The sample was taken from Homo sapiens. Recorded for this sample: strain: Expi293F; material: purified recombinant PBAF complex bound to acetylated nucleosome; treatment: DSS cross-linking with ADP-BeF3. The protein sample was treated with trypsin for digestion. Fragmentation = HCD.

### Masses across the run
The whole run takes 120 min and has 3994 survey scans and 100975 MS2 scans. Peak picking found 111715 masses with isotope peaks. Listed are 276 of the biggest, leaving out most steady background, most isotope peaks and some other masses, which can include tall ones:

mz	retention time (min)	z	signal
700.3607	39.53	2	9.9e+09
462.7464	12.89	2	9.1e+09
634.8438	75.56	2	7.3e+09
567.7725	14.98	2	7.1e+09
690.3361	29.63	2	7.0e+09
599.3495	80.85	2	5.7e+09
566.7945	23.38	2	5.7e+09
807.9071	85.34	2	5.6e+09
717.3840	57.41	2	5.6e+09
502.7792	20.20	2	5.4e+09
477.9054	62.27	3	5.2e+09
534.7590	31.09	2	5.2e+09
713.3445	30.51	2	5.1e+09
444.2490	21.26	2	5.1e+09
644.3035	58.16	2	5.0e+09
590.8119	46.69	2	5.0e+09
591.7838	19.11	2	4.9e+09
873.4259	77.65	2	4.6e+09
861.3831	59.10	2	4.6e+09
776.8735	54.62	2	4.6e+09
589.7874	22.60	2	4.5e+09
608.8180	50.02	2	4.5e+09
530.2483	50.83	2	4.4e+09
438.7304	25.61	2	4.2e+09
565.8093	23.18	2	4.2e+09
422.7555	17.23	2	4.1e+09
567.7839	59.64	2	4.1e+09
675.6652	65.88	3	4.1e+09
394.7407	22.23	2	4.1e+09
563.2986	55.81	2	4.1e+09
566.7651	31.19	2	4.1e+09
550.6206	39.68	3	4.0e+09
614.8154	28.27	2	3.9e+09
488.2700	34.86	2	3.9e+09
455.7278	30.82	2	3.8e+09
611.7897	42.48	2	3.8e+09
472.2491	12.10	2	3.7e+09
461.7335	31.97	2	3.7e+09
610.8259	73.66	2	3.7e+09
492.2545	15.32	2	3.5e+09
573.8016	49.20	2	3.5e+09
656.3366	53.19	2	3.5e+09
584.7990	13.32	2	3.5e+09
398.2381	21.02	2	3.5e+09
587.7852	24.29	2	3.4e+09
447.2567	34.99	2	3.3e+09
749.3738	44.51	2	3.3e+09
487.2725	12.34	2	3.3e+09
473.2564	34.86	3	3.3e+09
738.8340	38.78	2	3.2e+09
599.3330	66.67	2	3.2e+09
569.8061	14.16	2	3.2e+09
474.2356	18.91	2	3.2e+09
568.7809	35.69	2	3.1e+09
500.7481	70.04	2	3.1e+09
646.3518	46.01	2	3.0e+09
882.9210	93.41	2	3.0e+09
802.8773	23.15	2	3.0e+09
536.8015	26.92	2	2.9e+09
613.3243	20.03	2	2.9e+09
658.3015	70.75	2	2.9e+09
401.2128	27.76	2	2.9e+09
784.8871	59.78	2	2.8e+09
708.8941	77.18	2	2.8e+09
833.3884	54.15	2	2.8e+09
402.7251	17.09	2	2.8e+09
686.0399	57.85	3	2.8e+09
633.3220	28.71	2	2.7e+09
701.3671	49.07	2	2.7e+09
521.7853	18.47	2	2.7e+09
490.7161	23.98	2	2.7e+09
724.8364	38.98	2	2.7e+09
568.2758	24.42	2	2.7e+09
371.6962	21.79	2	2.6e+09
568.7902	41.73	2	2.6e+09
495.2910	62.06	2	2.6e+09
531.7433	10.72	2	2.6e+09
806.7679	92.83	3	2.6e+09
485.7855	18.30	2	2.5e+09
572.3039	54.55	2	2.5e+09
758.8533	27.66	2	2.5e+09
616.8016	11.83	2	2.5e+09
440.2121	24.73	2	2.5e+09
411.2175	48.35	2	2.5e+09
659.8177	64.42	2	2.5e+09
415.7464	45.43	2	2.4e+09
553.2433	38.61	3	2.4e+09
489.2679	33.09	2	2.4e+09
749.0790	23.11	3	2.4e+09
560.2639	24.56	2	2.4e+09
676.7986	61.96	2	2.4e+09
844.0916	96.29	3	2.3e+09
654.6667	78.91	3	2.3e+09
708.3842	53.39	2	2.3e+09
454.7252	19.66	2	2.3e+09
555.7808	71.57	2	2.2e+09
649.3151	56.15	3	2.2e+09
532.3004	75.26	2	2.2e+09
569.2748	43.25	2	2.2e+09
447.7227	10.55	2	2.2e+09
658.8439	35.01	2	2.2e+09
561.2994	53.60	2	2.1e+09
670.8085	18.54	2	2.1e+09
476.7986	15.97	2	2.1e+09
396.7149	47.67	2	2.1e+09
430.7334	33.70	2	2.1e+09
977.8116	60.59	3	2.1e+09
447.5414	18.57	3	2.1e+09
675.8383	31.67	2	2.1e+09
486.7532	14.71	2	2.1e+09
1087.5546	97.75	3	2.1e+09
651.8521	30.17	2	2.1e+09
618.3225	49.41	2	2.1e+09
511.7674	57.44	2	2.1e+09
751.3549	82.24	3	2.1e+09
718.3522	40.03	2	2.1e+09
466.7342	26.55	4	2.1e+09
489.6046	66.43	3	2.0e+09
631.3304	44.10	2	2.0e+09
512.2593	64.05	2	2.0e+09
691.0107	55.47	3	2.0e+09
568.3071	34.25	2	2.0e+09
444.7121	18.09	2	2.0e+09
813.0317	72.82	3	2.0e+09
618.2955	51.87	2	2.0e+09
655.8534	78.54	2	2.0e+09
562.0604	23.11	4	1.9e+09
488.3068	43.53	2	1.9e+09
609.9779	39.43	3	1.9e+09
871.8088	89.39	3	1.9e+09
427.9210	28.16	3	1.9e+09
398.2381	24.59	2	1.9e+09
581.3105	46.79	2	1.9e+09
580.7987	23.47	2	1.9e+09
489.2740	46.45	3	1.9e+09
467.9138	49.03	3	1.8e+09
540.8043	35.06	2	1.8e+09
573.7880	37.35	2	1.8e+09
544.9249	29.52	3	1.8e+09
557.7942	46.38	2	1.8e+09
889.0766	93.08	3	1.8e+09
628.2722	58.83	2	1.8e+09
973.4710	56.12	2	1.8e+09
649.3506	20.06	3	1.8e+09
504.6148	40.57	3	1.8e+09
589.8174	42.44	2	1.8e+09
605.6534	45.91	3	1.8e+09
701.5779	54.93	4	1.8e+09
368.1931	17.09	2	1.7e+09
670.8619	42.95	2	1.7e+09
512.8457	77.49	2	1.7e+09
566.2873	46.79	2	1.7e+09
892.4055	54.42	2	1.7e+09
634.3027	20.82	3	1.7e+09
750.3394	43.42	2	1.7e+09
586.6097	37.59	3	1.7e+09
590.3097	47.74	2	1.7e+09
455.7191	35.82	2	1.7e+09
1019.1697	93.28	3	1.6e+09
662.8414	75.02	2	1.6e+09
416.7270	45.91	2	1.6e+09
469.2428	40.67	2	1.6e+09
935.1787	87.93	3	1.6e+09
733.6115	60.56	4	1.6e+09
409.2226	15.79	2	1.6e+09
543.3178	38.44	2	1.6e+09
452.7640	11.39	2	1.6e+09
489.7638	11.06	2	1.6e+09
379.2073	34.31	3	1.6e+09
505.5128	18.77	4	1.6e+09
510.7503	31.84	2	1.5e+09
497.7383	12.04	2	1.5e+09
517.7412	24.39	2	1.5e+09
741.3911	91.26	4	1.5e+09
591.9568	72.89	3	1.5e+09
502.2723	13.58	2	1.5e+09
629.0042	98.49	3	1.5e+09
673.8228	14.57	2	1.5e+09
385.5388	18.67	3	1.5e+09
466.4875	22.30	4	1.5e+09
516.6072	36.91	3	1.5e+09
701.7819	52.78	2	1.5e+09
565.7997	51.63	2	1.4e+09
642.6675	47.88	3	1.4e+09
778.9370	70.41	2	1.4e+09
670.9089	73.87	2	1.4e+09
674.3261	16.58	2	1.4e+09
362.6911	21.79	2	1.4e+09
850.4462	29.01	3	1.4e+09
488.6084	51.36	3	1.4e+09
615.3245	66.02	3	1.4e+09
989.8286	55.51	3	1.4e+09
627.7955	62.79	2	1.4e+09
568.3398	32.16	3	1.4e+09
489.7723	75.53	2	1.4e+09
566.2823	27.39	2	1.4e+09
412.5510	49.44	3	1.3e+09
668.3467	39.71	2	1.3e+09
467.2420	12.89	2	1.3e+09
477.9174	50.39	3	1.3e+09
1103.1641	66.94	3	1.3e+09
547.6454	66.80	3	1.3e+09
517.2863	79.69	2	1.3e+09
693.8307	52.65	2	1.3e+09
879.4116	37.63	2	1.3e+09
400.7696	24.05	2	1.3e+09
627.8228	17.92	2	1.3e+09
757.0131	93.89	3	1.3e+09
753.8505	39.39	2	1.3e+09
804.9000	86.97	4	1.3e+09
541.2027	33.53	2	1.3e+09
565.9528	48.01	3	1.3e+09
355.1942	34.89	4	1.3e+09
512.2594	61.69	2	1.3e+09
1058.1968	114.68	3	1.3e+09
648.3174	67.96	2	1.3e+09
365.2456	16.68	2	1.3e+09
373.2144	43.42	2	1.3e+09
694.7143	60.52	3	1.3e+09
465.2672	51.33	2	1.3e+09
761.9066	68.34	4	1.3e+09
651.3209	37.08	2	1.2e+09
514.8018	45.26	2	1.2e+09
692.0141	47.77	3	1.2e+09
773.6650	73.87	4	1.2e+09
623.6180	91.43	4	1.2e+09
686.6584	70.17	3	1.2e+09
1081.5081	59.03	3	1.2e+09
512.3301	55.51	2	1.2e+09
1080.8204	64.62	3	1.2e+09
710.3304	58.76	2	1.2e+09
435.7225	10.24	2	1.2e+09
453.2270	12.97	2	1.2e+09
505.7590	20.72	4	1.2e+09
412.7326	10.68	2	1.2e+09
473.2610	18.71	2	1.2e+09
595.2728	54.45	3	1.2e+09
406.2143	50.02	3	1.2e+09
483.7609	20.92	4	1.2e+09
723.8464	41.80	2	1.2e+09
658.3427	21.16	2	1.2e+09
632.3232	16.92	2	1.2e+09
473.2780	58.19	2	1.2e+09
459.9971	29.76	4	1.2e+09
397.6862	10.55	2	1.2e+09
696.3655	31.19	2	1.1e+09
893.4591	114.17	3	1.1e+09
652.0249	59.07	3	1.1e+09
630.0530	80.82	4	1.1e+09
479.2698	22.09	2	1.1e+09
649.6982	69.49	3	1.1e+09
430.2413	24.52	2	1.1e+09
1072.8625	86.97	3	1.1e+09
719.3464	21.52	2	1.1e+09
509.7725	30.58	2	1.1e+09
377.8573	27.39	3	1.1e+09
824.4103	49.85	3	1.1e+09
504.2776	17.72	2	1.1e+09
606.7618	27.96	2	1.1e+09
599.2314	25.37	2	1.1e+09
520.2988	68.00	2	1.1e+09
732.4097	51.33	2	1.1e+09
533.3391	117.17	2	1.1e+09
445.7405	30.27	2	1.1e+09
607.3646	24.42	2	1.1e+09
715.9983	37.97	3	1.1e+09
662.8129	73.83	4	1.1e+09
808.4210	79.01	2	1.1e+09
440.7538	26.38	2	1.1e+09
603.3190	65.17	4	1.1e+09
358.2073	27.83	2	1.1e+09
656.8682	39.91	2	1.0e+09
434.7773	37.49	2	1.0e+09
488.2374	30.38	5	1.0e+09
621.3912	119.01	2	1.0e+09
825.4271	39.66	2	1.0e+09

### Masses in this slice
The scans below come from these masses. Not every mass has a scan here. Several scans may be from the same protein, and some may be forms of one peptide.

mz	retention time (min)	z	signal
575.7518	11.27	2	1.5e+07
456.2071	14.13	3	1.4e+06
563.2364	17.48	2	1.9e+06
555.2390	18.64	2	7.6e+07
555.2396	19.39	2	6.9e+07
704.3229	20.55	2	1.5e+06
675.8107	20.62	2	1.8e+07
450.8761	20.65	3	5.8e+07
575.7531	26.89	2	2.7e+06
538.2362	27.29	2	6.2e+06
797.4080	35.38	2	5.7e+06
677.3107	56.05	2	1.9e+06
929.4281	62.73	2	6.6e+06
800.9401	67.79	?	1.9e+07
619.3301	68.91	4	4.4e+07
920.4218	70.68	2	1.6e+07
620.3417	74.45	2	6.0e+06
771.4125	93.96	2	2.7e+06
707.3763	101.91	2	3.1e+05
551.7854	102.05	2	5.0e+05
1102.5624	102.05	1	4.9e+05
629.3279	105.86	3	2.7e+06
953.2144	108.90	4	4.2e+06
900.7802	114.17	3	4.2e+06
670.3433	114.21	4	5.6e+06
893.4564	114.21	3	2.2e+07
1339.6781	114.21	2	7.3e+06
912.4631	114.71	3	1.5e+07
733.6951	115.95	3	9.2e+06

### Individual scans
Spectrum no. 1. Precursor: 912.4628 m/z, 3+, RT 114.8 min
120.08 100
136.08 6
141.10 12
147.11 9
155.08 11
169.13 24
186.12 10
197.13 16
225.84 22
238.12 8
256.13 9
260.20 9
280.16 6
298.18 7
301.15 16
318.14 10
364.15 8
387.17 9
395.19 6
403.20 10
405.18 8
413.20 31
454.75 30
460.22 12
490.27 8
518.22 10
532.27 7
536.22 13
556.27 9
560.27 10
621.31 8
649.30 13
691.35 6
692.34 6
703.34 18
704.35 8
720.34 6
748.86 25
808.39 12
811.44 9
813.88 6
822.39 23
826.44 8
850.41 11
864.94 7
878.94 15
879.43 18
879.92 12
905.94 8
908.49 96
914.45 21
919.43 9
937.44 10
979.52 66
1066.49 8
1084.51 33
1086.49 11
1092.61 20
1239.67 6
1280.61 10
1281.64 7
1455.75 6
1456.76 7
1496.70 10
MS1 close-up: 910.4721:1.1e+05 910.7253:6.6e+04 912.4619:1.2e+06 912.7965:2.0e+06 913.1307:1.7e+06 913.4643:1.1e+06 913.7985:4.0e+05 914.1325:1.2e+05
Assignment: K(+57.02)DPSAFFSFPVTDFIAPGYSMIIK [medium, 80%]; else (+57.02)-KDPSAFFSFPVTDFIAPGYSMIIK [very low, 5%]
Localization is not certain.
From: Bromodomain-containing protein 7 (BRD7, Q9NPI1)
Assignments, assuming the first: 147.11 [y1] | 260.20 [y2] | 811.44 [y7] | 908.49 [y8] | 454.75 [y8++] | 979.52 [y9] | 490.27 [y9++] | 1092.61 [y10] | 1239.67 [y11] | 1455.75 [y13] | 826.44 [y15++] | 301.15 [b2] | 556.27 [b5] | 703.34 [b6] | 850.41 [b7] | 937.44 [b8] | 1084.51 [b9] | 691.35 [b12++] | 1496.70 [b13] | 748.86 [b13++] | 822.39 [b14++] | 878.94 [b15++] | 914.45 [b16++] | 919.43 [b8-H2O] | 460.22 [b8-H2O++] | 1066.49 [b9-H2O] | 813.88 [b14-NH3++] | 905.94 [b16-NH3++] | 155.08 [int. PG] | 169.13 [int. PV-CO] | 197.13 [int. PV] | 238.12 [int. PSA-H2O] | 256.13 [int. PSA] | 280.16 [int. PVT-H2O] | 298.18 [int. PVT] | 318.14 [int. PGY] | 364.15 [int. TDF] | 403.20 [int. PSAF] | 405.18 [int. PGYS] | 413.20 [int. PVTD] | 536.22 [int. PGYSM] | 560.27 [int. PVTDF] | 649.30 [int. PGYSMI] | 120.08 [immonium F] | 136.08 [immonium Y] | 879.43 [b15++ M+1] | 1456.76 [y13 M+1]

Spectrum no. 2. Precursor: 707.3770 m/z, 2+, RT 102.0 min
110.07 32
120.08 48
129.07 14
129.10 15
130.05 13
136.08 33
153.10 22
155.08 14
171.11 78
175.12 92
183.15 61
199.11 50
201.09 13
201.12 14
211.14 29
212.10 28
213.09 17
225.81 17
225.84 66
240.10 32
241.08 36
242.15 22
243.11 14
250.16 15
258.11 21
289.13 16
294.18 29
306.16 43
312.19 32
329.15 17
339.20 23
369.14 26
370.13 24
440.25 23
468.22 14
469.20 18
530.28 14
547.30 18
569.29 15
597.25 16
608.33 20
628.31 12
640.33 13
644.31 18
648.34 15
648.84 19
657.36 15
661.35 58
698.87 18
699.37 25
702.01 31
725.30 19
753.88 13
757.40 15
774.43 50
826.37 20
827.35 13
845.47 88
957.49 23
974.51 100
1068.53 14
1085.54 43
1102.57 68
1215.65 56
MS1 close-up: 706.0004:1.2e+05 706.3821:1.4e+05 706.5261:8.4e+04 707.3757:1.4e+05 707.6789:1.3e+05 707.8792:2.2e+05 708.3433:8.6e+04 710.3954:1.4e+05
Assignment: TPLQEALNQLMR [high, 99%]
From: Bromodomain-containing protein 7 (BRD7, Q9NPI1)
Assignments: 175.12 [y1] | 306.16 [y2] | 547.30 [y4] | 661.35 [y5] | 774.43 [y6] | 845.47 [y7] | 974.51 [y8] | 1102.57 [y9] | 1215.65 [y10] | 608.33 [y10++] | 199.11 [b2] | 312.19 [b3] | 440.25 [b4] | 569.29 [b5] | 640.33 [b6] | 289.13 [y2-NH3] | 530.28 [y4-NH3] | 644.31 [y5-NH3] | 757.40 [y6-NH3] | 957.49 [y8-NH3] | 1085.54 [y9-NH3] | 648.34 [y11-NH3++] | 294.18 [b3-H2O] | 171.11 [a2] | 698.87 [precursor-NH3++] | 183.15 [int. PL-CO] | 201.09 [int. EA] | 211.14 [int. PL] | 240.10 [int. QE-H2O] | 242.15 [int. LQ] | 243.11 [int. NQ] | 258.11 [int. QE] | 329.15 [int. QEA] | 339.20 [int. PLQ] | 648.84 [y11-NH3++ M+1] | 699.37 [precursor-NH3++ M+1]

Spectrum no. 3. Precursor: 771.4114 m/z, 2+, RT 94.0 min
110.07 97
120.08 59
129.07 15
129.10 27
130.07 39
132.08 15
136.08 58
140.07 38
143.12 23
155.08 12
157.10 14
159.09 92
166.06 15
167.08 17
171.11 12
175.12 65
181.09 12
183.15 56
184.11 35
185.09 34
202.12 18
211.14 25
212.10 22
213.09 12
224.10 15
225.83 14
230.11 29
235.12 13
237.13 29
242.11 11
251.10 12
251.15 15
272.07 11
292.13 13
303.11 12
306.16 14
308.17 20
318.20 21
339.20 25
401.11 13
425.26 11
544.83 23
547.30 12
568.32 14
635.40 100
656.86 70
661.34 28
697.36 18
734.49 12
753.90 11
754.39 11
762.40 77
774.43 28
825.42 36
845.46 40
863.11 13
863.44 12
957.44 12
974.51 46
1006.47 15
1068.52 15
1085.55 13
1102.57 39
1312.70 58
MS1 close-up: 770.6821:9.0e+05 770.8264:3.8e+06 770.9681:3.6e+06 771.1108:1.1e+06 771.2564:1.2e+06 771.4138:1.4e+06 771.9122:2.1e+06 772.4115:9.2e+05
Against scan 2, this peptide measures about 128.07 Da heavier. Shared peaks include that scan's y1, y2, y4, y5, y6, y7, y8 and y9.
Assignment: QTPLQEALNQLMR [fairly high, 90%]
From: Bromodomain-containing protein 7 (BRD7, Q9NPI1)
Assignments: 175.12 [y1] | 306.16 [y2] | 547.30 [y4] | 661.34 [y5] | 774.43 [y6] | 845.46 [y7] | 974.51 [y8] | 1102.57 [y9] | 1312.70 [y11] | 656.86 [y11++] | 230.11 [b2] | 1085.55 [y9-NH3] | 212.10 [b2-H2O] | 213.09 [b2-NH3] | 202.12 [a2] | 762.40 [precursor-H2O++] | 339.20 [int. PLQ]

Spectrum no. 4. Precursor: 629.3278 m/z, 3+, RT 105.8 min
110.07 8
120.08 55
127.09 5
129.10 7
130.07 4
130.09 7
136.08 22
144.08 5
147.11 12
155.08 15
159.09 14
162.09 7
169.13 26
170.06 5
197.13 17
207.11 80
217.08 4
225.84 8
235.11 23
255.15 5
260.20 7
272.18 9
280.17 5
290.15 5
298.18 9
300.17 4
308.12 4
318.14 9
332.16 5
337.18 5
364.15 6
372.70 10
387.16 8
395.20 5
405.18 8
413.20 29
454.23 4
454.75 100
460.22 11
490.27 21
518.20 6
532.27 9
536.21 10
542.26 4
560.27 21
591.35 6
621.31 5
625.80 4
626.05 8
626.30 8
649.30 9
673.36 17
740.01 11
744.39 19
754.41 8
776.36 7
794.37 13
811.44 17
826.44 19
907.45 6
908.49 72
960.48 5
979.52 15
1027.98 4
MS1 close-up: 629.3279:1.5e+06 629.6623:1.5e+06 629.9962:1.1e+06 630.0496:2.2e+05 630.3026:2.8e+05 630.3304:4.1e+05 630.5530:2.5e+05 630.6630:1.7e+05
Assignment: SFPVTDFIAPGYSMIIK [high, 99%]
From: Bromodomain-containing protein 7 (BRD7, Q9NPI1)
Assignments: 147.11 [y1] | 260.20 [y2] | 591.35 [y5] | 754.41 [y6] | 811.44 [y7] | 908.49 [y8] | 454.75 [y8++] | 979.52 [y9] | 490.27 [y9++] | 826.44 [y15++] | 235.11 [b2] | 332.16 [b3] | 532.27 [b5] | 794.37 [b7] | 907.45 [b8] | 129.10 [y1-H2O] | 130.09 [y1-NH3] | 776.36 [b7-H2O] | 960.48 [b9-H2O] | 207.11 [a2] | 127.09 [int. PG-CO] | 155.08 [int. PG] | 169.13 [int. PV-CO] | 197.13 [int. PV] | 217.08 [int. TD] | 280.17 [int. PVT-H2O] | 298.18 [int. PVT] | 308.12 [int. GYS] | 318.14 [int. PGY] | 364.15 [int. TDF] | 405.18 [int. PGYS] | 413.20 [int. PVTD] | 536.21 [int. PGYSM] | 560.27 [int. PVTDF] | 649.30 [int. PGYSMI] | 673.36 [int. PVTDFI] | 120.08 [immonium F] | 136.08 [immonium Y]

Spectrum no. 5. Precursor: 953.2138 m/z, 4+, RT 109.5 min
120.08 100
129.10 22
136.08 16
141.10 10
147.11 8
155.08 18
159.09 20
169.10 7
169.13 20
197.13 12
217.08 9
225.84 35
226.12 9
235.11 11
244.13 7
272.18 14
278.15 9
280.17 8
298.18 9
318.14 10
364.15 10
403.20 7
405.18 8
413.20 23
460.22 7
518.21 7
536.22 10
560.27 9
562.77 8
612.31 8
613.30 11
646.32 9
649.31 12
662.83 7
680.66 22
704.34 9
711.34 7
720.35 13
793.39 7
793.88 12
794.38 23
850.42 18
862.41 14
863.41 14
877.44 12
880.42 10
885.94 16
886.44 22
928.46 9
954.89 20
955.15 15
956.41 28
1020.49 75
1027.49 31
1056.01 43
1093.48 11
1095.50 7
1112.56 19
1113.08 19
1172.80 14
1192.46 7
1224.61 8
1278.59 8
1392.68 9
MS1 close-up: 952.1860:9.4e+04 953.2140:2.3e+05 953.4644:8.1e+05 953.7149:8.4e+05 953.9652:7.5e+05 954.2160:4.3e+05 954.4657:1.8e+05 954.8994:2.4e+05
Assignment: KDPSAFFSFPVTDFIAPGYSMIIK(+57.02)HPMDFSTMK [fairly high, 85%]
From: Bromodomain-containing protein 7 (BRD7, Q9NPI1)
Assignments: 147.11 [y1] | 278.15 [y2] | 613.30 [y5] | 956.41 [y8] | 1093.48 [y9] | 1278.59 [y10] | 1020.49 [y17++] | 680.66 [y17+++] | 1056.01 [y18++] | 704.34 [y18+++] | 1112.56 [y19++] | 928.46 [y24+++] | 244.13 [b2] | 646.32 [b6] | 793.39 [b7] | 880.42 [b8] | 1027.49 [b9] | 562.77 [b10++] | 612.31 [b11++] | 662.83 [b12++] | 720.35 [b13++] | 793.88 [b14++] | 850.42 [b15++] | 885.94 [b16++] | 129.10 [y1-H2O] | 226.12 [b2-H2O] | 862.41 [b8-H2O] | 711.34 [b13-H2O++] | 877.44 [b16-NH3++] | 141.10 [int. AP-CO] | 155.08 [int. PG] | 169.10 [int. AP] | 169.13 [int. PV-CO] | 197.13 [int. PV] | 217.08 [int. TD] | 235.11 [int. FS] | 280.17 [int. PVT-H2O] | 298.18 [int. PVT] | 318.14 [int. PGY] | 364.15 [int. TDF] | 403.20 [int. PSAF] | 405.18 [int. PGYS] | 413.20 [int. PVTD] | 536.22 [int. PGYSM] | 560.27 [int. PVTDF] | 649.31 [int. PGYSMI] | 120.08 [immonium F] | 136.08 [immonium Y] | 863.41 [b8-H2O M+1] | 886.44 [b16++ M+1]

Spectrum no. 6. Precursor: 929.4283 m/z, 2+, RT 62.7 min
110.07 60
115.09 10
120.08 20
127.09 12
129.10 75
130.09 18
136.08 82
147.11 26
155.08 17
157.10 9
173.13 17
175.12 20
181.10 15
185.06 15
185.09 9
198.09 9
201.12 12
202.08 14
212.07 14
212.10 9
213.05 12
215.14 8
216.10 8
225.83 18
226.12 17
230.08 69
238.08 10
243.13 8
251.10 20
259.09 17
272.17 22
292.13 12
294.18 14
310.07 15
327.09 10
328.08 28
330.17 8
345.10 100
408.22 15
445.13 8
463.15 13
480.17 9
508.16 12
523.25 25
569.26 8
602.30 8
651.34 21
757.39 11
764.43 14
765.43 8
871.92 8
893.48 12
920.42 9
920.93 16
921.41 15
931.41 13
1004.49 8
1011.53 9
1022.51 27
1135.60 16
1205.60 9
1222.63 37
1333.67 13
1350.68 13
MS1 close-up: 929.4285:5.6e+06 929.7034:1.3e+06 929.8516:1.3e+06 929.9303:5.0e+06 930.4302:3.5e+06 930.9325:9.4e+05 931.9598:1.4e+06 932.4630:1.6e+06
Assignment: N(+0.98)NDYQSIEELKDNFK [medium, 70%]; else NN(+0.98)DYQSIEELKDNFK [very low, 25%]
Localization is not certain.
From: Bromodomain-containing protein 7 (BRD7, Q9NPI1)
Assignments, assuming the first: 147.11 [y1] | 294.18 [y2] | 408.22 [y3] | 523.25 [y4] | 651.34 [y5] | 764.43 [y6] | 1022.51 [y8] | 1135.60 [y9] | 1222.63 [y10] | 1350.68 [y11] | 871.92 [y14++] | 230.08 [b2] | 345.10 [b3] | 508.16 [b4] | 129.10 [y1-H2O] | 130.09 [y1-NH3] | 1205.60 [y10-NH3] | 1333.67 [y11-NH3] | 212.07 [b2-H2O] | 213.05 [b2-NH3] | 327.09 [b3-H2O] | 328.08 [b3-NH3] | 202.08 [a2] | 480.17 [a4] | 920.42 [precursor-H2O++] | 173.13 [int. SI-CO] | 198.09 [int. QS-H2O] | 201.12 [int. SI] | 215.14 [int. IE-CO] | 216.10 [int. QS] | 243.13 [int. IE] | 259.09 [int. EE] | 292.13 [int. YQ] | 330.17 [int. SIE] | 120.08 [immonium F] | 136.08 [immonium Y] | 920.93 [precursor-H2O++ M+1]

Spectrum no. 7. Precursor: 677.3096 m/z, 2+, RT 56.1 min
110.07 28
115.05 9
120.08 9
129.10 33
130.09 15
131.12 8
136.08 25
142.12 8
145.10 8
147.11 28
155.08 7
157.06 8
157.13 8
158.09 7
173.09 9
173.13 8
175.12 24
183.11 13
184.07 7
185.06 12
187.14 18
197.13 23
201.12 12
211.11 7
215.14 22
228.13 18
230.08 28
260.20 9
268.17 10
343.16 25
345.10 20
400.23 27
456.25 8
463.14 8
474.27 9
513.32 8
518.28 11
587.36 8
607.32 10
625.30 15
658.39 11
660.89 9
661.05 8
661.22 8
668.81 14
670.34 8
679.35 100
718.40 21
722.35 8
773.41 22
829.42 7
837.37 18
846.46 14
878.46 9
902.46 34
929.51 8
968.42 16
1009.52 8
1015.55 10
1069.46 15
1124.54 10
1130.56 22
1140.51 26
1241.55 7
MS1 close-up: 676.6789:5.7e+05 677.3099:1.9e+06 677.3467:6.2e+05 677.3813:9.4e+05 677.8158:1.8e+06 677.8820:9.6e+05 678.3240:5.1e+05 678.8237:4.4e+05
Assignment: NN(+0.98)DYQSIEELK [low, 55%]; else N(+0.98)NDYQSIEELK [low, 45%]
Localization is not certain.
From: Bromodomain-containing protein 7 (BRD7, Q9NPI1)
Assignments, assuming the first: 147.11 [y1] | 260.20 [y2] | 518.28 [y4] | 718.40 [y6] | 846.46 [y7] | 1009.52 [y8] | 1124.54 [y9] | 230.08 [b2] | 345.10 [b3] | 129.10 [y1-H2O] | 130.09 [y1-NH3] | 829.42 [y7-NH3] | 136.08 [immonium Y]

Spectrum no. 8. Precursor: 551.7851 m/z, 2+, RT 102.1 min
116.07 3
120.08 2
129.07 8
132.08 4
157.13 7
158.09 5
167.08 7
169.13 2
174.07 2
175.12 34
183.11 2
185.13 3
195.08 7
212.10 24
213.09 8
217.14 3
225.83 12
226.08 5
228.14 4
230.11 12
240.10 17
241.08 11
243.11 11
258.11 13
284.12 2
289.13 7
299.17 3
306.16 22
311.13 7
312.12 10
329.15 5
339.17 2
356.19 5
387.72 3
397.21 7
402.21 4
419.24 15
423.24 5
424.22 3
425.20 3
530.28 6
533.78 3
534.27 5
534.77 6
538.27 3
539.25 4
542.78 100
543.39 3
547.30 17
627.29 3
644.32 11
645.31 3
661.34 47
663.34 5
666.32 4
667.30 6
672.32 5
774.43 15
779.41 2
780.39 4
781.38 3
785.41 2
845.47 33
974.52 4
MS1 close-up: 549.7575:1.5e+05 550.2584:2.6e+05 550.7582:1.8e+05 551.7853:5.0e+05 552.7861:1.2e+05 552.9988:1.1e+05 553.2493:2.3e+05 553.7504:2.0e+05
Relative to scan 2, this peptide measures about 311.18 Da lighter. The peaks in common include that scan's y1, y2, y4, y5, y6 and y7. Moved by the same mass: scan 2's b5 to 258.11 (b2 here), b6 to 329.15 (b3 here).
Assignment: QEALNQLMR [high, 99%]
From: Bromodomain-containing protein 7 (BRD7, Q9NPI1)
Assignments: 175.12 [y1] | 306.16 [y2] | 419.24 [y3] | 547.30 [y4] | 661.34 [y5] | 774.43 [y6] | 387.72 [y6++] | 845.47 [y7] | 423.24 [y7++] | 258.11 [b2] | 329.15 [b3] | 158.09 [y1-NH3] | 289.13 [y2-NH3] | 402.21 [y3-NH3] | 530.28 [y4-NH3] | 644.32 [y5-NH3] | 240.10 [b2-H2O] | 241.08 [b2-NH3] | 311.13 [b3-H2O] | 312.12 [b3-NH3] | 424.22 [b4-H2O] | 425.20 [b4-NH3] | 538.27 [b5-H2O] | 539.25 [b5-NH3] | 666.32 [b6-H2O] | 667.30 [b6-NH3] | 780.39 [b7-NH3] | 230.11 [a2] | 542.78 [precursor-H2O++] | 157.13 [int. AL-CO] | 185.13 [int. AL] | 228.14 [int. LN] | 243.11 [int. NQ] | 299.17 [int. ALN] | 356.19 [int. LNQ]

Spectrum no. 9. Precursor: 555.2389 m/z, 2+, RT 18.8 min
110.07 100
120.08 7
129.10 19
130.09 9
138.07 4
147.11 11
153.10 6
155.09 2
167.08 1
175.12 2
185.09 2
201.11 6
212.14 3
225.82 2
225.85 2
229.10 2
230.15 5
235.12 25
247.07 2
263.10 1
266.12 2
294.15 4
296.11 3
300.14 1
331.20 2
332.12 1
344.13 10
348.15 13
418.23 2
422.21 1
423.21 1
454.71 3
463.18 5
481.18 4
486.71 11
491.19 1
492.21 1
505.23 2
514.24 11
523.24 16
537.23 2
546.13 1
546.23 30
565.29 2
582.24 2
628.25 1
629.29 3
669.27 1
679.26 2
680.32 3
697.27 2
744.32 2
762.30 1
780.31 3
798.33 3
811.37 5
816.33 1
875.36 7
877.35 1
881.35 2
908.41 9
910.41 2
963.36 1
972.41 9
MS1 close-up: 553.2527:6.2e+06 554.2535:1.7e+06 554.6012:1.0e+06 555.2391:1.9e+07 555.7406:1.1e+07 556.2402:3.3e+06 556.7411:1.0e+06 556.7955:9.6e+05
Assignment: HPMDFSTM(+15.99)K [high, 99%]
From: Bromodomain-containing protein 7 (BRD7, Q9NPI1)
Assignments: 147.11 [y1] | 294.15 [y2] | 629.29 [y5] | 744.32 [y6] | 875.36 [y7] | 972.41 [y8] | 486.71 [y8++] | 235.12 [b2] | 481.18 [b4] | 628.25 [b5] | 816.33 [b7] | 963.36 [b8] | 129.10 [y1-H2O] | 130.09 [y1-NH3] | 230.15 [y2-CH4SO] | 331.20 [y3-CH4SO] | 418.23 [y4-CH4SO] | 565.29 [y5-CH4SO] | 680.32 [y6-CH4SO] | 811.37 [y7-CH4SO] | 908.41 [y8-CH4SO] | 454.71 [y8-CH4SO++] | 348.15 [b3-H2O] | 463.18 [b4-H2O] | 697.27 [b6-H2O] | 798.33 [b7-H2O] | 523.24 [precursor-CH4SO++] | 546.23 [precursor-H2O++] | 201.11 [int. PM-CO] | 229.10 [int. PM] | 247.07 [int. MD] | 263.10 [int. DF] | 344.13 [int. PMD] | 491.19 [int. PMDF] | 110.07 [immonium H] | 120.08 [immonium F]

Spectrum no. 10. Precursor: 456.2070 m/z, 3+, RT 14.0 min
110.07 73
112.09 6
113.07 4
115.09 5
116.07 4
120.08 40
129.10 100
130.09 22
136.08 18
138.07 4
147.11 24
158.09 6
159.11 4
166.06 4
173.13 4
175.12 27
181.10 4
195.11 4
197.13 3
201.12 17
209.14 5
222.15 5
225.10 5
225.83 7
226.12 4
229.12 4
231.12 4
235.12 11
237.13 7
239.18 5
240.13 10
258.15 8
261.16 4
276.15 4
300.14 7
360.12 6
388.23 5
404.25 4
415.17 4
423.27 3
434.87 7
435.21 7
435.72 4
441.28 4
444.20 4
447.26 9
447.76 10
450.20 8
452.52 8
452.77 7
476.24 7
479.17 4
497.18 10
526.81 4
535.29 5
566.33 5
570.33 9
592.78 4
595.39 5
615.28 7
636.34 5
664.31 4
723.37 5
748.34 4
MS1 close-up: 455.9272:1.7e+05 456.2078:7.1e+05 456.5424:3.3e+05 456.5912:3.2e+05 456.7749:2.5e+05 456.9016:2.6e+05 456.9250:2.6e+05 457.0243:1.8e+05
Compared with scan 9, this peptide measures about 257.14 Da heavier. Recurring here: scan 9's b2 and y1. Shifted by that mass, divided by the ion's charge: that scan's y8++ to 615.28 (y10++ here).
Assignment: HPM(+15.99)DFSTMKEK [high, 99%]
From: Bromodomain-containing protein 7 (BRD7, Q9NPI1)
Assignments: 147.11 [y1] | 276.15 [y2] | 404.25 [y3] | 535.29 [y4] | 636.34 [y5] | 723.37 [y6] | 435.72 [y7++] | 615.28 [y10++] | 235.12 [b2] | 497.18 [b4] | 129.10 [y1-H2O] | 130.09 [y1-NH3] | 258.15 [y2-H2O] | 479.17 [b4-H2O] | 434.87 [precursor-CH4SO+++] | 450.20 [precursor-H2O+++] | 360.12 [int. PM(+15.99)D] | 110.07 [immonium H] | 120.08 [immonium F] | 435.21 [precursor-CH4SO+++ M+1]

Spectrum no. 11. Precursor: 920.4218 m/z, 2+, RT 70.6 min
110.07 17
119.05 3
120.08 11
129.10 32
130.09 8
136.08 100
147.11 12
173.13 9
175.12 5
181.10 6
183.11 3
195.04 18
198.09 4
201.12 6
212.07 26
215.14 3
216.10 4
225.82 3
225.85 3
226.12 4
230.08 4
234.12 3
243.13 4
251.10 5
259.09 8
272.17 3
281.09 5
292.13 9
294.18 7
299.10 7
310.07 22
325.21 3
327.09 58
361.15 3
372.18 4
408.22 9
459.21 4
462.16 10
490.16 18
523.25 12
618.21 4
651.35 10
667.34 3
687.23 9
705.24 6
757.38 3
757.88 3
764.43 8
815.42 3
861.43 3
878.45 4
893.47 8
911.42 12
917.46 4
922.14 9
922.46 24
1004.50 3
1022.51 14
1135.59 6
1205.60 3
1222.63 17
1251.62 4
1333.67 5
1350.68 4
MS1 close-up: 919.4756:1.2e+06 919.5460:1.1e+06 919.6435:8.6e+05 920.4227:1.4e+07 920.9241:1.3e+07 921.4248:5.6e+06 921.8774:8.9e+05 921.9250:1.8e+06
Assignment: N(-17.03)NDYQSIEELKDNFK [very low, 35%]; else NN(-17.03)DYQSIEELKDNFK [very low, 35%]
Localization is not certain.
From: Bromodomain-containing protein 7 (BRD7, Q9NPI1), if the peptide is right
Assignments, assuming the first: 147.11 [y1] | 294.18 [y2] | 408.22 [y3] | 523.25 [y4] | 651.35 [y5] | 764.43 [y6] | 893.47 [y7] | 1022.51 [y8] | 1135.59 [y9] | 1222.63 [y10] | 1350.68 [y11] | 757.38 [y12++] | 212.07 [b2] | 327.09 [b3] | 490.16 [b4] | 618.21 [b5] | 705.24 [b6] | 129.10 [y1-H2O] | 130.09 [y1-NH3] | 1004.50 [y8-H2O] | 1205.60 [y10-NH3] | 1333.67 [y11-NH3] | 667.34 [y11-NH3++] | 195.04 [b2-NH3] | 310.07 [b3-NH3] | 687.23 [b6-H2O] | 299.10 [a3] | 462.16 [a4] | 911.42 [precursor-H2O++] | 173.13 [int. SI-CO] | 183.11 [int. SI-H2O] | 198.09 [int. QS-H2O] | 201.12 [int. SI] | 215.14 [int. IE-CO] | 216.10 [int. QS] | 230.08 [int. ND] | 243.13 [int. IE] | 259.09 [int. EE] | 292.13 [int. YQ] | 372.18 [int. IEE] | 459.21 [int. SIEE] | 120.08 [immonium F] | 136.08 [immonium Y] | 757.88 [y12++ M+1]

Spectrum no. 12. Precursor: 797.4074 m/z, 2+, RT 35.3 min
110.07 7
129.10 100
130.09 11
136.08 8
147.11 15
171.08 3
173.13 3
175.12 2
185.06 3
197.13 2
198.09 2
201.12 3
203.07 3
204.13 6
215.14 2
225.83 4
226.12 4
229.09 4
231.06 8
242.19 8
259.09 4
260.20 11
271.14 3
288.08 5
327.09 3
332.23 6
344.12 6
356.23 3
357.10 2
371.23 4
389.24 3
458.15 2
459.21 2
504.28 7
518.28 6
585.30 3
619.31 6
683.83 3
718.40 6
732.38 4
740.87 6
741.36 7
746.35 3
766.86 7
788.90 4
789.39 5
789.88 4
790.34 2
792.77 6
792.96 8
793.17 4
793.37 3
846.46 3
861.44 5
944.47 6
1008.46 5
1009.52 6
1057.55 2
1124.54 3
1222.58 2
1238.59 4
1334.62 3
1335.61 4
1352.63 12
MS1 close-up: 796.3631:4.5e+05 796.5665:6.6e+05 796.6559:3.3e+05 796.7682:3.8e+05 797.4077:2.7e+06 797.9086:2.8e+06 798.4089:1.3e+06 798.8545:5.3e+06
Assignment: IKNNDYQSIEELK [high, 99%]
From: Bromodomain-containing protein 7 (BRD7, Q9NPI1)
Assignments: 147.11 [y1] | 260.20 [y2] | 389.24 [y3] | 518.28 [y4] | 718.40 [y6] | 846.46 [y7] | 1009.52 [y8] | 1124.54 [y9] | 1238.59 [y10] | 1352.63 [y11] | 740.87 [y12++] | 242.19 [b2] | 356.23 [b3] | 585.30 [b5] | 1334.62 [b11] | 129.10 [y1-H2O] | 130.09 [y1-NH3] | 371.23 [y3-H2O] | 1335.61 [y11-NH3] | 788.90 [precursor-NH3++] | 344.12 [int. NND] | 459.21 [int. SIEE] | 136.08 [immonium Y] | 741.36 [y12++ M+1] | 789.39 [precursor-NH3++ M+1]

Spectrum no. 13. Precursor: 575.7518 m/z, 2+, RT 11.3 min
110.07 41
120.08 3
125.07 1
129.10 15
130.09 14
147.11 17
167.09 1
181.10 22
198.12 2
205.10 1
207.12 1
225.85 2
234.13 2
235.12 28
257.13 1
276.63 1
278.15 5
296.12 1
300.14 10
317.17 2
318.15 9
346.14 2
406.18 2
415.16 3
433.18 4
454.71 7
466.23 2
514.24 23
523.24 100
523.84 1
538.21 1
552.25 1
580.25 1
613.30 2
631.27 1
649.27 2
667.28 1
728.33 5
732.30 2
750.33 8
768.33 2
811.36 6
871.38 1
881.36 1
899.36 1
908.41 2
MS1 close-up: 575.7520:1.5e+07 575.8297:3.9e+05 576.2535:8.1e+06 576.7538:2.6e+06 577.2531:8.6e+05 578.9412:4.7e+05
Relative to scan 5, the neutral mass is about 2659.34 Da lighter. Recurring here: that scan's y1, y2 and y5.
Assignment: HPM(+57.02)DFSTMK [fairly high, 85%]
From: Bromodomain-containing protein 7 (BRD7, Q9NPI1)
Assignments: 147.11 [y1] | 278.15 [y2] | 466.23 [y4] | 613.30 [y5] | 728.33 [y6] | 235.12 [b2] | 538.21 [b4] | 129.10 [y1-H2O] | 130.09 [y1-NH3] | 899.36 [y7-NH3] | 207.12 [a2] | 110.07 [immonium H] | 120.08 [immonium F]

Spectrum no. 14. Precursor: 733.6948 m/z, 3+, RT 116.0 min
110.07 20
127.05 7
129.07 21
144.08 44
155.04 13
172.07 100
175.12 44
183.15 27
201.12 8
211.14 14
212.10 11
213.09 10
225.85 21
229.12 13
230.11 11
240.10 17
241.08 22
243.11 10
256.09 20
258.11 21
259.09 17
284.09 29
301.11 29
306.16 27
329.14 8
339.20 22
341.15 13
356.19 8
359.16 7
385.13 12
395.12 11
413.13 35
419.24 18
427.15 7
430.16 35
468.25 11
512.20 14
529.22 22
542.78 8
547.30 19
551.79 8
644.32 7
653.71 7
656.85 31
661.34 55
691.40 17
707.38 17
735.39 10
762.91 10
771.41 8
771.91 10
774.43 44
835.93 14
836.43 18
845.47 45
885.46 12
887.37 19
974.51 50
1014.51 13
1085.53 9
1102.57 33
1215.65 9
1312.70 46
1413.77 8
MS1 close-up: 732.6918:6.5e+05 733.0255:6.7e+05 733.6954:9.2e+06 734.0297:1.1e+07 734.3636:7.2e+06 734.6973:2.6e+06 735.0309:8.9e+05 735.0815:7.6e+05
Relative to scan 3, the neutral mass is about 657.25 Da heavier. The peaks in common include that scan's y4, y5, y6, y7, y8, y9, y11 and y11++. Moved by the same mass: scan 3's b2 to 887.37 (b7 here).
Assignment: (+43.01)-QEEVEQTPLQEALNQLMR [medium, 75%]
From: Bromodomain-containing protein 7 (BRD7, Q9NPI1), if the peptide is right
Assignments: 175.12 [y1] | 306.16 [y2] | 419.24 [y3] | 547.30 [y4] | 661.34 [y5] | 774.43 [y6] | 845.47 [y7] | 974.51 [y8] | 1102.57 [y9] | 551.79 [y9++] | 1215.65 [y10] | 1312.70 [y11] | 656.85 [y11++] | 707.38 [y12++] | 771.41 [y13++] | 835.93 [y14++] | 885.46 [y15++] | 1014.51 [y17++] | 172.07 [b1] | 301.11 [b2] | 430.16 [b3] | 529.22 [b4] | 887.37 [b7] | 644.32 [y5-NH3] | 542.78 [y9-H2O++] | 284.09 [b2-NH3] | 413.13 [b3-NH3] | 512.20 [b4-NH3] | 144.08 [a1] | 183.15 [int. PL-CO] | 201.12 [int. EV-CO] | 211.14 [int. PL] | 212.10 [int. QT-H2O] | 229.12 [int. EV] | 230.11 [int. QT] | 240.10 [int. EQ-H2O] | 241.08 [int. EE-H2O] | 243.11 [int. NQ] | 258.11 [int. EQ] | 259.09 [int. EE] | 329.14 [int. QEA] | 339.20 [int. PLQ] | 356.19 [int. LNQ] | 771.91 [y13++ M+1] | 836.43 [y14++ M+1]

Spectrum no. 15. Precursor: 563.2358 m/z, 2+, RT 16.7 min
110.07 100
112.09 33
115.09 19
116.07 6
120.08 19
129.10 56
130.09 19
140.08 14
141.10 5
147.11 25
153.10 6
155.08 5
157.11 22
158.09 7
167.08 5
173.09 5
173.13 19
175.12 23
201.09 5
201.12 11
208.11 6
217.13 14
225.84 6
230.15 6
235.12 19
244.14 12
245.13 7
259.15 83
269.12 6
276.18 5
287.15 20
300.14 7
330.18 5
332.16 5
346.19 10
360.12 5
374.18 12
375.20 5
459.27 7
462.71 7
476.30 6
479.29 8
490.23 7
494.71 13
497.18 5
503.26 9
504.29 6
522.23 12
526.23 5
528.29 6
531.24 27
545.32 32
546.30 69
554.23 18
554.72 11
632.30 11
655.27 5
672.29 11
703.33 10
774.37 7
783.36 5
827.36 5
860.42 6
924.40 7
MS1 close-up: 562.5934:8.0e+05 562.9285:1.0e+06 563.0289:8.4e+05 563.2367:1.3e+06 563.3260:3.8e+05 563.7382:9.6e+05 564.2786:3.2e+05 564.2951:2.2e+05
Against scan 9, the neutral mass is about 15.99 Da heavier. The peaks in common include scan 9's b2 and y1. Moved by the same mass, divided by the ion's charge: scan 9's b4 to 497.18, y8++ to 494.71.
Assignment: HPM(+15.99)DFSTM(+15.99)K [high, 99%]
From: Bromodomain-containing protein 7 (BRD7, Q9NPI1)
Assignments: 147.11 [y1] | 494.71 [y8++] | 235.12 [b2] | 497.18 [b4] | 129.10 [y1-H2O] | 130.09 [y1-NH3] | 230.15 [y2-CH4SO] | 827.36 [y7-CH4SO] | 462.71 [y8-CH4SO++] | 531.24 [precursor-CH4SO++] | 554.23 [precursor-H2O++] | 554.72 [precursor-NH3++] | 360.12 [int. PM(+15.99)D] | 110.07 [immonium H] | 120.08 [immonium F]

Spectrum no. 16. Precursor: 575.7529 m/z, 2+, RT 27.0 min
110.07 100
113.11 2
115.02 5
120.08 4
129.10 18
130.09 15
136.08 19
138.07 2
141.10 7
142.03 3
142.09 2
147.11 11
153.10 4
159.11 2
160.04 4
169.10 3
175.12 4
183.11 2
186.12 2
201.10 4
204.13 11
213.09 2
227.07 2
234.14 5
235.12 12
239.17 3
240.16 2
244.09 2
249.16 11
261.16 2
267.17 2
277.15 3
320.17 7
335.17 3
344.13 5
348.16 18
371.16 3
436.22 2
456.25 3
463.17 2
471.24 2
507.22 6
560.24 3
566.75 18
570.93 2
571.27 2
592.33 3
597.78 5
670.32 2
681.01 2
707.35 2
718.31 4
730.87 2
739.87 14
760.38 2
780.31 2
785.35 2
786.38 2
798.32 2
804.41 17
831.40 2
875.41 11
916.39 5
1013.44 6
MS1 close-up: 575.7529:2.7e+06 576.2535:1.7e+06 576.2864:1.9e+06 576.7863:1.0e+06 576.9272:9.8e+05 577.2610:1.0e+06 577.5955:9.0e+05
Against scan 15, the neutral mass is about 25.03 Da heavier. Shared peaks include that scan's b2 and y1. Shifted by that mass, divided by the ion's charge: scan 15's y8++ to 507.22.
Assignment: HPMDFSTM(+57.02)K [medium, 75%]
From: Bromodomain-containing protein 7 (BRD7, Q9NPI1), if the peptide is right
Assignments: 147.11 [y1] | 335.17 [y2] | 436.22 [y3] | 670.32 [y5] | 785.35 [y6] | 916.39 [y7] | 1013.44 [y8] | 507.22 [y8++] | 235.12 [b2] | 129.10 [y1-H2O] | 130.09 [y1-NH3] | 463.17 [b4-H2O] | 798.32 [b7-H2O] | 566.75 [precursor-H2O++] | 344.13 [int. PMD] | 110.07 [immonium H] | 120.08 [immonium F]

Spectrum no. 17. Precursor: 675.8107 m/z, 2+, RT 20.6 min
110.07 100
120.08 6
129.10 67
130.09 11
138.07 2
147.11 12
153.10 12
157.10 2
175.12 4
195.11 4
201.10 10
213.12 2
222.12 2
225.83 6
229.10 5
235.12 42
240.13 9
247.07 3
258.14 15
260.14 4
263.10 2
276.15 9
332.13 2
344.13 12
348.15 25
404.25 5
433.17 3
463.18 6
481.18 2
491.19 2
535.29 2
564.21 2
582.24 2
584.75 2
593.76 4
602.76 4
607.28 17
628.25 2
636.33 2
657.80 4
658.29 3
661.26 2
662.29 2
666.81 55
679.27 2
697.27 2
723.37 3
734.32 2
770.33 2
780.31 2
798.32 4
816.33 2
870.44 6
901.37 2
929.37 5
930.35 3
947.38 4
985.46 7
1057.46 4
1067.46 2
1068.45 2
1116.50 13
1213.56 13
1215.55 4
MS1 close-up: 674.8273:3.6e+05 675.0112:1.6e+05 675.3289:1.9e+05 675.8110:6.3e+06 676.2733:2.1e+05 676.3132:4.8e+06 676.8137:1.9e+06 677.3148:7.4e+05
Compared with scan 10, the neutral mass is about 15.99 Da lighter. Recurring here: that scan's b2, y1, y2, y3, y4 and y6. Shifted by that mass, divided by the ion's charge: scan 10's b4 to 481.18, y10++ to 607.28.
Assignment: HPMDFSTMKEK [high, 99%]
From: Bromodomain-containing protein 7 (BRD7, Q9NPI1)
Assignments: 147.11 [y1] | 276.15 [y2] | 404.25 [y3] | 535.29 [y4] | 723.37 [y6] | 870.44 [y7] | 985.46 [y8] | 1116.50 [y9] | 1213.56 [y10] | 607.28 [y10++] | 235.12 [b2] | 481.18 [b4] | 628.25 [b5] | 816.33 [b7] | 947.38 [b8] | 602.76 [b10++] | 129.10 [y1-H2O] | 130.09 [y1-NH3] | 258.14 [y2-H2O] | 348.15 [b3-H2O] | 463.18 [b4-H2O] | 697.27 [b6-H2O] | 798.32 [b7-H2O] | 929.37 [b8-H2O] | 1057.46 [b9-H2O] | 593.76 [b10-H2O++] | 666.81 [precursor-H2O++] | 201.10 [int. PM-CO] | 229.10 [int. PM] | 247.07 [int. MD] | 260.14 [int. MK] | 263.10 [int. DF] | 344.13 [int. PMD] | 491.19 [int. PMDF] | 110.07 [immonium H] | 120.08 [immonium F]

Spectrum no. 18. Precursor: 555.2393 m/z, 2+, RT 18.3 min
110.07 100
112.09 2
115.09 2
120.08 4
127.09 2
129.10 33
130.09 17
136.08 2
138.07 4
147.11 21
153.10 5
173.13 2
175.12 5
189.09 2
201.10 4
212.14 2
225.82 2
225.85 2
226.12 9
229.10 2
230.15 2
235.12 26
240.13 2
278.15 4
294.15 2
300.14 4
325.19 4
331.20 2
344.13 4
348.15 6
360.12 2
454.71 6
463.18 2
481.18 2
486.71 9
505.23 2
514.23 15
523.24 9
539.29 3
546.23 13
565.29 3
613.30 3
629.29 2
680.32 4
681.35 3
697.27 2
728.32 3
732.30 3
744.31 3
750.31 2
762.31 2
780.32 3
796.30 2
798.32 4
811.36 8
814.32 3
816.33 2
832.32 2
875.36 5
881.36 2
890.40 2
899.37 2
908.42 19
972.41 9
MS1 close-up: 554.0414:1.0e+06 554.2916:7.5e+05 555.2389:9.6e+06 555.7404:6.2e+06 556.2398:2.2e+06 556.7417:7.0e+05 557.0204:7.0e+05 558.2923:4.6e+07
Same precursor as scan 9. The peaks in common include scan 9's b7, y1, y2, y5, y6, y7, y8 and y8++.
Assignment: HPMDFSTM(+15.99)K [fairly high, 95%]
From: Bromodomain-containing protein 7 (BRD7, Q9NPI1)
Assignments: 147.11 [y1] | 294.15 [y2] | 629.29 [y5] | 744.31 [y6] | 875.36 [y7] | 972.41 [y8] | 486.71 [y8++] | 235.12 [b2] | 481.18 [b4] | 816.33 [b7] | 129.10 [y1-H2O] | 130.09 [y1-NH3] | 230.15 [y2-CH4SO] | 565.29 [y5-CH4SO] | 680.32 [y6-CH4SO] | 811.36 [y7-CH4SO] | 908.42 [y8-CH4SO] | 454.71 [y8-CH4SO++] | 348.15 [b3-H2O] | 697.27 [b6-H2O] | 798.32 [b7-H2O] | 899.37 [b8-CH4SO] | 523.24 [precursor-CH4SO++] | 546.23 [precursor-H2O++] | 189.09 [int. ST] | 201.10 [int. PM-CO] | 229.10 [int. PM] | 344.13 [int. PMD] | 110.07 [immonium H] | 120.08 [immonium F]

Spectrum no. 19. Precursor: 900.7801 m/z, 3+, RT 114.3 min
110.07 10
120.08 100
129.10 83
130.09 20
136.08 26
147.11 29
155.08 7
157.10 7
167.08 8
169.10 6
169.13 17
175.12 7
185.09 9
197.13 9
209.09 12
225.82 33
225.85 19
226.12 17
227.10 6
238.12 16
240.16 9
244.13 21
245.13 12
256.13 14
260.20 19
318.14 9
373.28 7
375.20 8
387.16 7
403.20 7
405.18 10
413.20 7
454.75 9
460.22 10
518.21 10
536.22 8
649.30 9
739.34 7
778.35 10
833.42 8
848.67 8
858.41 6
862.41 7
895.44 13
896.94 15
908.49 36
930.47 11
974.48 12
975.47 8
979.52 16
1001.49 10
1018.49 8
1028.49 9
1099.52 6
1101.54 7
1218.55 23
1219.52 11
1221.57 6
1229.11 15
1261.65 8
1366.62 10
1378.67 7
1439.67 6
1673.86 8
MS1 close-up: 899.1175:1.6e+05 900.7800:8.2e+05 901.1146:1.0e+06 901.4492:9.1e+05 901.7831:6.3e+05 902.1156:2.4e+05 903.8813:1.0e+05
Assignment: not identified

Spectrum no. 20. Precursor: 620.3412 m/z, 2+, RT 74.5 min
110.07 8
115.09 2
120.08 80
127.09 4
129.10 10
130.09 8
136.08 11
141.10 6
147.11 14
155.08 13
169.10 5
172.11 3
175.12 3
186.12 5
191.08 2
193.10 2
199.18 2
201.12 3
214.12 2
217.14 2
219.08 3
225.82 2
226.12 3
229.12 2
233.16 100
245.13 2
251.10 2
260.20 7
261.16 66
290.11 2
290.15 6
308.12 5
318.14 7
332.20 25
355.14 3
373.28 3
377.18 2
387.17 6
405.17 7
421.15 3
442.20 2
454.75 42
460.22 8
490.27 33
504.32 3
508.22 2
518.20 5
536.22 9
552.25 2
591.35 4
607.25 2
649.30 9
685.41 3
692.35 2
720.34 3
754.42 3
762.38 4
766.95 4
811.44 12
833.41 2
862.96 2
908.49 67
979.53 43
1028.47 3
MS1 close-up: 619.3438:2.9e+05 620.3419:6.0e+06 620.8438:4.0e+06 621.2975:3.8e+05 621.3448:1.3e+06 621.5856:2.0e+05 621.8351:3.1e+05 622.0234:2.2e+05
Relative to scan 4, the neutral mass is about 646.29 Da lighter. The peaks in common include that scan's y2, y5, y6, y7, y8, y8++, y9 and y9++. Shifted by that mass: scan 4's b8 to 261.16 (b2 here).
Assignment: FIAPGYSMIIK [high, 99%]
From: Bromodomain-containing protein 7 (BRD7, Q9NPI1)
Assignments: 147.11 [y1] | 260.20 [y2] | 373.28 [y3] | 504.32 [y4] | 591.35 [y5] | 754.42 [y6] | 811.44 [y7] | 908.49 [y8] | 454.75 [y8++] | 979.53 [y9] | 490.27 [y9++] | 261.16 [b2] | 332.20 [b3] | 129.10 [y1-H2O] | 130.09 [y1-NH3] | 233.16 [a2] | 127.09 [int. PG-CO] | 141.10 [int. AP-CO] | 155.08 [int. PG] | 169.10 [int. AP] | 191.08 [int. SM-CO] | 217.14 [int. MI-CO] | 219.08 [int. SM] | 226.12 [int. APG] | 245.13 [int. MI] | 251.10 [int. YS] | 290.11 [int. GYS-H2O] | 308.12 [int. GYS] | 318.14 [int. PGY] | 405.17 [int. PGYS] | 536.22 [int. PGYSM] | 649.30 [int. PGYSMI] | 120.08 [immonium F] | 136.08 [immonium Y]

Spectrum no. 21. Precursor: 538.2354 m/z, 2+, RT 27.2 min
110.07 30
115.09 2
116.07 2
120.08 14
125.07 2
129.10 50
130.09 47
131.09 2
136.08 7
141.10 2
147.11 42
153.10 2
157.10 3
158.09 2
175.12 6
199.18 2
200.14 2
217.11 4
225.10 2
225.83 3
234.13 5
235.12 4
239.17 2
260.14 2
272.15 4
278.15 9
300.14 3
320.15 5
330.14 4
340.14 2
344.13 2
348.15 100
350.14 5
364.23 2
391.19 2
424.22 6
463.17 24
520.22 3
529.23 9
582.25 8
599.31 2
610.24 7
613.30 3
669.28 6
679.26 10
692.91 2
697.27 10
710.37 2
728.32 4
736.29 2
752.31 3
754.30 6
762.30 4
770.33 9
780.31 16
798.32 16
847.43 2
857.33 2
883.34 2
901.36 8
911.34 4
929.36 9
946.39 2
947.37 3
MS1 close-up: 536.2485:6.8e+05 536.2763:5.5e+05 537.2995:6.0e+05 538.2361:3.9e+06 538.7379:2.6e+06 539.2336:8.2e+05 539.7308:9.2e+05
Assignment: no reliable match

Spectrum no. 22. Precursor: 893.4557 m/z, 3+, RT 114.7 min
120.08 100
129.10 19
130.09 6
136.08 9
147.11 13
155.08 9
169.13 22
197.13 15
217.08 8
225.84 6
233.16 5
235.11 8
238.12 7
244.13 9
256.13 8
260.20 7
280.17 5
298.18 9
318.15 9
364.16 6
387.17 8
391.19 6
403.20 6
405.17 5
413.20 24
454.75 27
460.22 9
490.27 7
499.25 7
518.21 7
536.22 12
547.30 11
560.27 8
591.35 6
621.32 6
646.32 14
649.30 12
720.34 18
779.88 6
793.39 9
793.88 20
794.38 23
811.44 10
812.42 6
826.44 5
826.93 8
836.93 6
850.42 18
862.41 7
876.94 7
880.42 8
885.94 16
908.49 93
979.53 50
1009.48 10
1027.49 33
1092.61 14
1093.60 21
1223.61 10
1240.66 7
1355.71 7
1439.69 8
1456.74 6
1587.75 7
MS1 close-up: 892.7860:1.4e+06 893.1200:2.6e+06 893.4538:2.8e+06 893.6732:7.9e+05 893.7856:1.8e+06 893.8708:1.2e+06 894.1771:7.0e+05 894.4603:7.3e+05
Against scan 4, this peptide measures about 792.38 Da heavier. Shared peaks include scan 4's y1, y2, y5, y7, y8, y8++, y9 and y15++. Moved by the same mass: scan 4's b2 to 1027.49 (b9 here).
Assignment: KDPSAFFSFPVTDFIAPGYSMIIK [high, 99%]
From: Bromodomain-containing protein 7 (BRD7, Q9NPI1)
Assignments: 147.11 [y1] | 260.20 [y2] | 591.35 [y5] | 811.44 [y7] | 908.49 [y8] | 454.75 [y8++] | 979.53 [y9] | 1092.61 [y10] | 826.44 [y15++] | 244.13 [b2] | 499.25 [b5] | 646.32 [b6] | 793.39 [b7] | 880.42 [b8] | 1027.49 [b9] | 1223.61 [b11] | 1439.69 [b13] | 720.34 [b13++] | 793.88 [b14++] | 850.42 [b15++] | 885.94 [b16++] | 129.10 [y1-H2O] | 130.09 [y1-NH3] | 862.41 [b8-H2O] | 1009.48 [b9-H2O] | 876.94 [b16-H2O++] | 155.08 [int. PG] | 169.13 [int. PV-CO] | 197.13 [int. PV] | 217.08 [int. TD] | 235.11 [int. FS] | 238.12 [int. PSA-H2O] | 256.13 [int. PSA] | 280.17 [int. PVT-H2O] | 298.18 [int. PVT] | 318.15 [int. PGY] | 403.20 [int. PSAF] | 405.17 [int. PGYS] | 413.20 [int. PVTD] | 536.22 [int. PGYSM] | 560.27 [int. PVTDF] | 649.30 [int. PGYSMI] | 120.08 [immonium F] | 136.08 [immonium Y] | 794.38 [b14++ M+1] | 826.93 [y15++ M+1]

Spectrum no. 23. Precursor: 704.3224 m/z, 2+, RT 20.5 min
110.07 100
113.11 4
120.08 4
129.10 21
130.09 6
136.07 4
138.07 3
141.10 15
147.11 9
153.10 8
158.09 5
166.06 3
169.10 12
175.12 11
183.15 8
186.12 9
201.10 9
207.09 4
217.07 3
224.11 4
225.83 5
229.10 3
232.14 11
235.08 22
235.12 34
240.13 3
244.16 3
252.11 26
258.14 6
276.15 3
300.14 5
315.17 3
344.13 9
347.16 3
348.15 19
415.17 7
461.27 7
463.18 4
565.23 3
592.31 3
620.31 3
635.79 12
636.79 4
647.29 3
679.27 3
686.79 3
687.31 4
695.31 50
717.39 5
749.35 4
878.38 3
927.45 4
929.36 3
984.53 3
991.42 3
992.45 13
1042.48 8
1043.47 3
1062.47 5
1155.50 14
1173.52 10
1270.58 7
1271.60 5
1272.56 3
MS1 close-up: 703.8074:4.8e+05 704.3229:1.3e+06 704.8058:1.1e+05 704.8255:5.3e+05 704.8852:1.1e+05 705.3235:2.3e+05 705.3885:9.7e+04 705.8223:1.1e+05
Relative to scan 17, the neutral mass is about 57.02 Da heavier. Shared peaks include scan 17's b2, y1 and y2. Shifted by that mass: that scan's y3 to 461.27, y4 to 592.31, y7 to 927.45, y8 to 1042.48, y9 to 1173.52.
Assignment: HPMDFSTMK(+57.02)EK [medium, 75%]
From: Bromodomain-containing protein 7 (BRD7, Q9NPI1), if the peptide is right
Assignments: 147.11 [y1] | 276.15 [y2] | 461.27 [y3] | 592.31 [y4] | 927.45 [y7] | 1042.48 [y8] | 1173.52 [y9] | 1270.58 [y10] | 635.79 [y10++] | 235.12 [b2] | 129.10 [y1-H2O] | 130.09 [y1-NH3] | 258.14 [y2-H2O] | 1155.50 [y9-H2O] | 348.15 [b3-H2O] | 463.18 [b4-H2O] | 929.36 [b8-H2O] | 695.31 [precursor-H2O++] | 201.10 [int. PM-CO] | 229.10 [int. PM] | 315.17 [int. K(+57.02)E] | 344.13 [int. PMD] | 679.27 [int. PMDFST] | 110.07 [immonium H] | 120.08 [immonium F]

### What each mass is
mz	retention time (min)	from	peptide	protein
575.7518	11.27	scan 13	HPM(+57.02)DFSTMK	BRD7
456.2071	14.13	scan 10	HPM(+15.99)DFSTMKEK	BRD7
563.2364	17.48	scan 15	HPM(+15.99)DFSTM(+15.99)K	BRD7
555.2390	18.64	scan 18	HPMDFSTM(+15.99)K	BRD7
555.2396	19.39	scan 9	HPMDFSTM(+15.99)K	BRD7
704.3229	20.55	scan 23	HPMDFSTMK(+57.02)EK (uncertain)	BRD7, if the peptide is right
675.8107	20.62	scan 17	HPMDFSTMKEK	BRD7
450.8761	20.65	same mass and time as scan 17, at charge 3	HPMDFSTMKEK	BRD7
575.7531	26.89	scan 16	HPMDFSTM(+57.02)K (uncertain)	BRD7, if the peptide is right
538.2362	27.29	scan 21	unknown	-
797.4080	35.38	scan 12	IKNNDYQSIEELK	BRD7
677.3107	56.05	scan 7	NN(+0.98)DYQSIEELK (site uncertain)	BRD7
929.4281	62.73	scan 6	N(+0.98)NDYQSIEELKDNFK (site uncertain)	BRD7
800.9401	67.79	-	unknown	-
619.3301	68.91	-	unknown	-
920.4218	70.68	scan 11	N(-17.03)NDYQSIEELKDNFK (only a guess)	BRD7, if the peptide is right
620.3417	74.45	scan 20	FIAPGYSMIIK	BRD7
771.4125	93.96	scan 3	QTPLQEALNQLMR	BRD7
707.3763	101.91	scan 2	TPLQEALNQLMR	BRD7
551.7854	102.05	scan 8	QEALNQLMR	BRD7
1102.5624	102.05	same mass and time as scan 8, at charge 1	QEALNQLMR	BRD7
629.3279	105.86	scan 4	SFPVTDFIAPGYSMIIK	BRD7
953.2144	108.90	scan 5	KDPSAFFSFPVTDFIAPGYSMIIK(+57.02)HPMDFSTMK	BRD7
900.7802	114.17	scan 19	unknown	-
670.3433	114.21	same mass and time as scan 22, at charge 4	KDPSAFFSFPVTDFIAPGYSMIIK	BRD7
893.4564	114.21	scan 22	KDPSAFFSFPVTDFIAPGYSMIIK	BRD7
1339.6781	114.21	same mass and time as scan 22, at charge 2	KDPSAFFSFPVTDFIAPGYSMIIK	BRD7
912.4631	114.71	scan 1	K(+57.02)DPSAFFSFPVTDFIAPGYSMIIK (site uncertain)	BRD7
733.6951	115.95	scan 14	(+43.01)-QEEVEQTPLQEALNQLMR (uncertain)	BRD7, if the peptide is right

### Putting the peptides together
- Scans 1, 2, 3, 4, 5, 6, 7, 8, 9, 10, 12, 13, 15, 17, 18, 20 and 22: 12 peptides of Bromodomain-containing protein 7 (BRD7, Q9NPI1). These scans cover residues 133-145 and 150-201 of its 651 residues. Scans 11, 14, 16 and 23 may belong here too.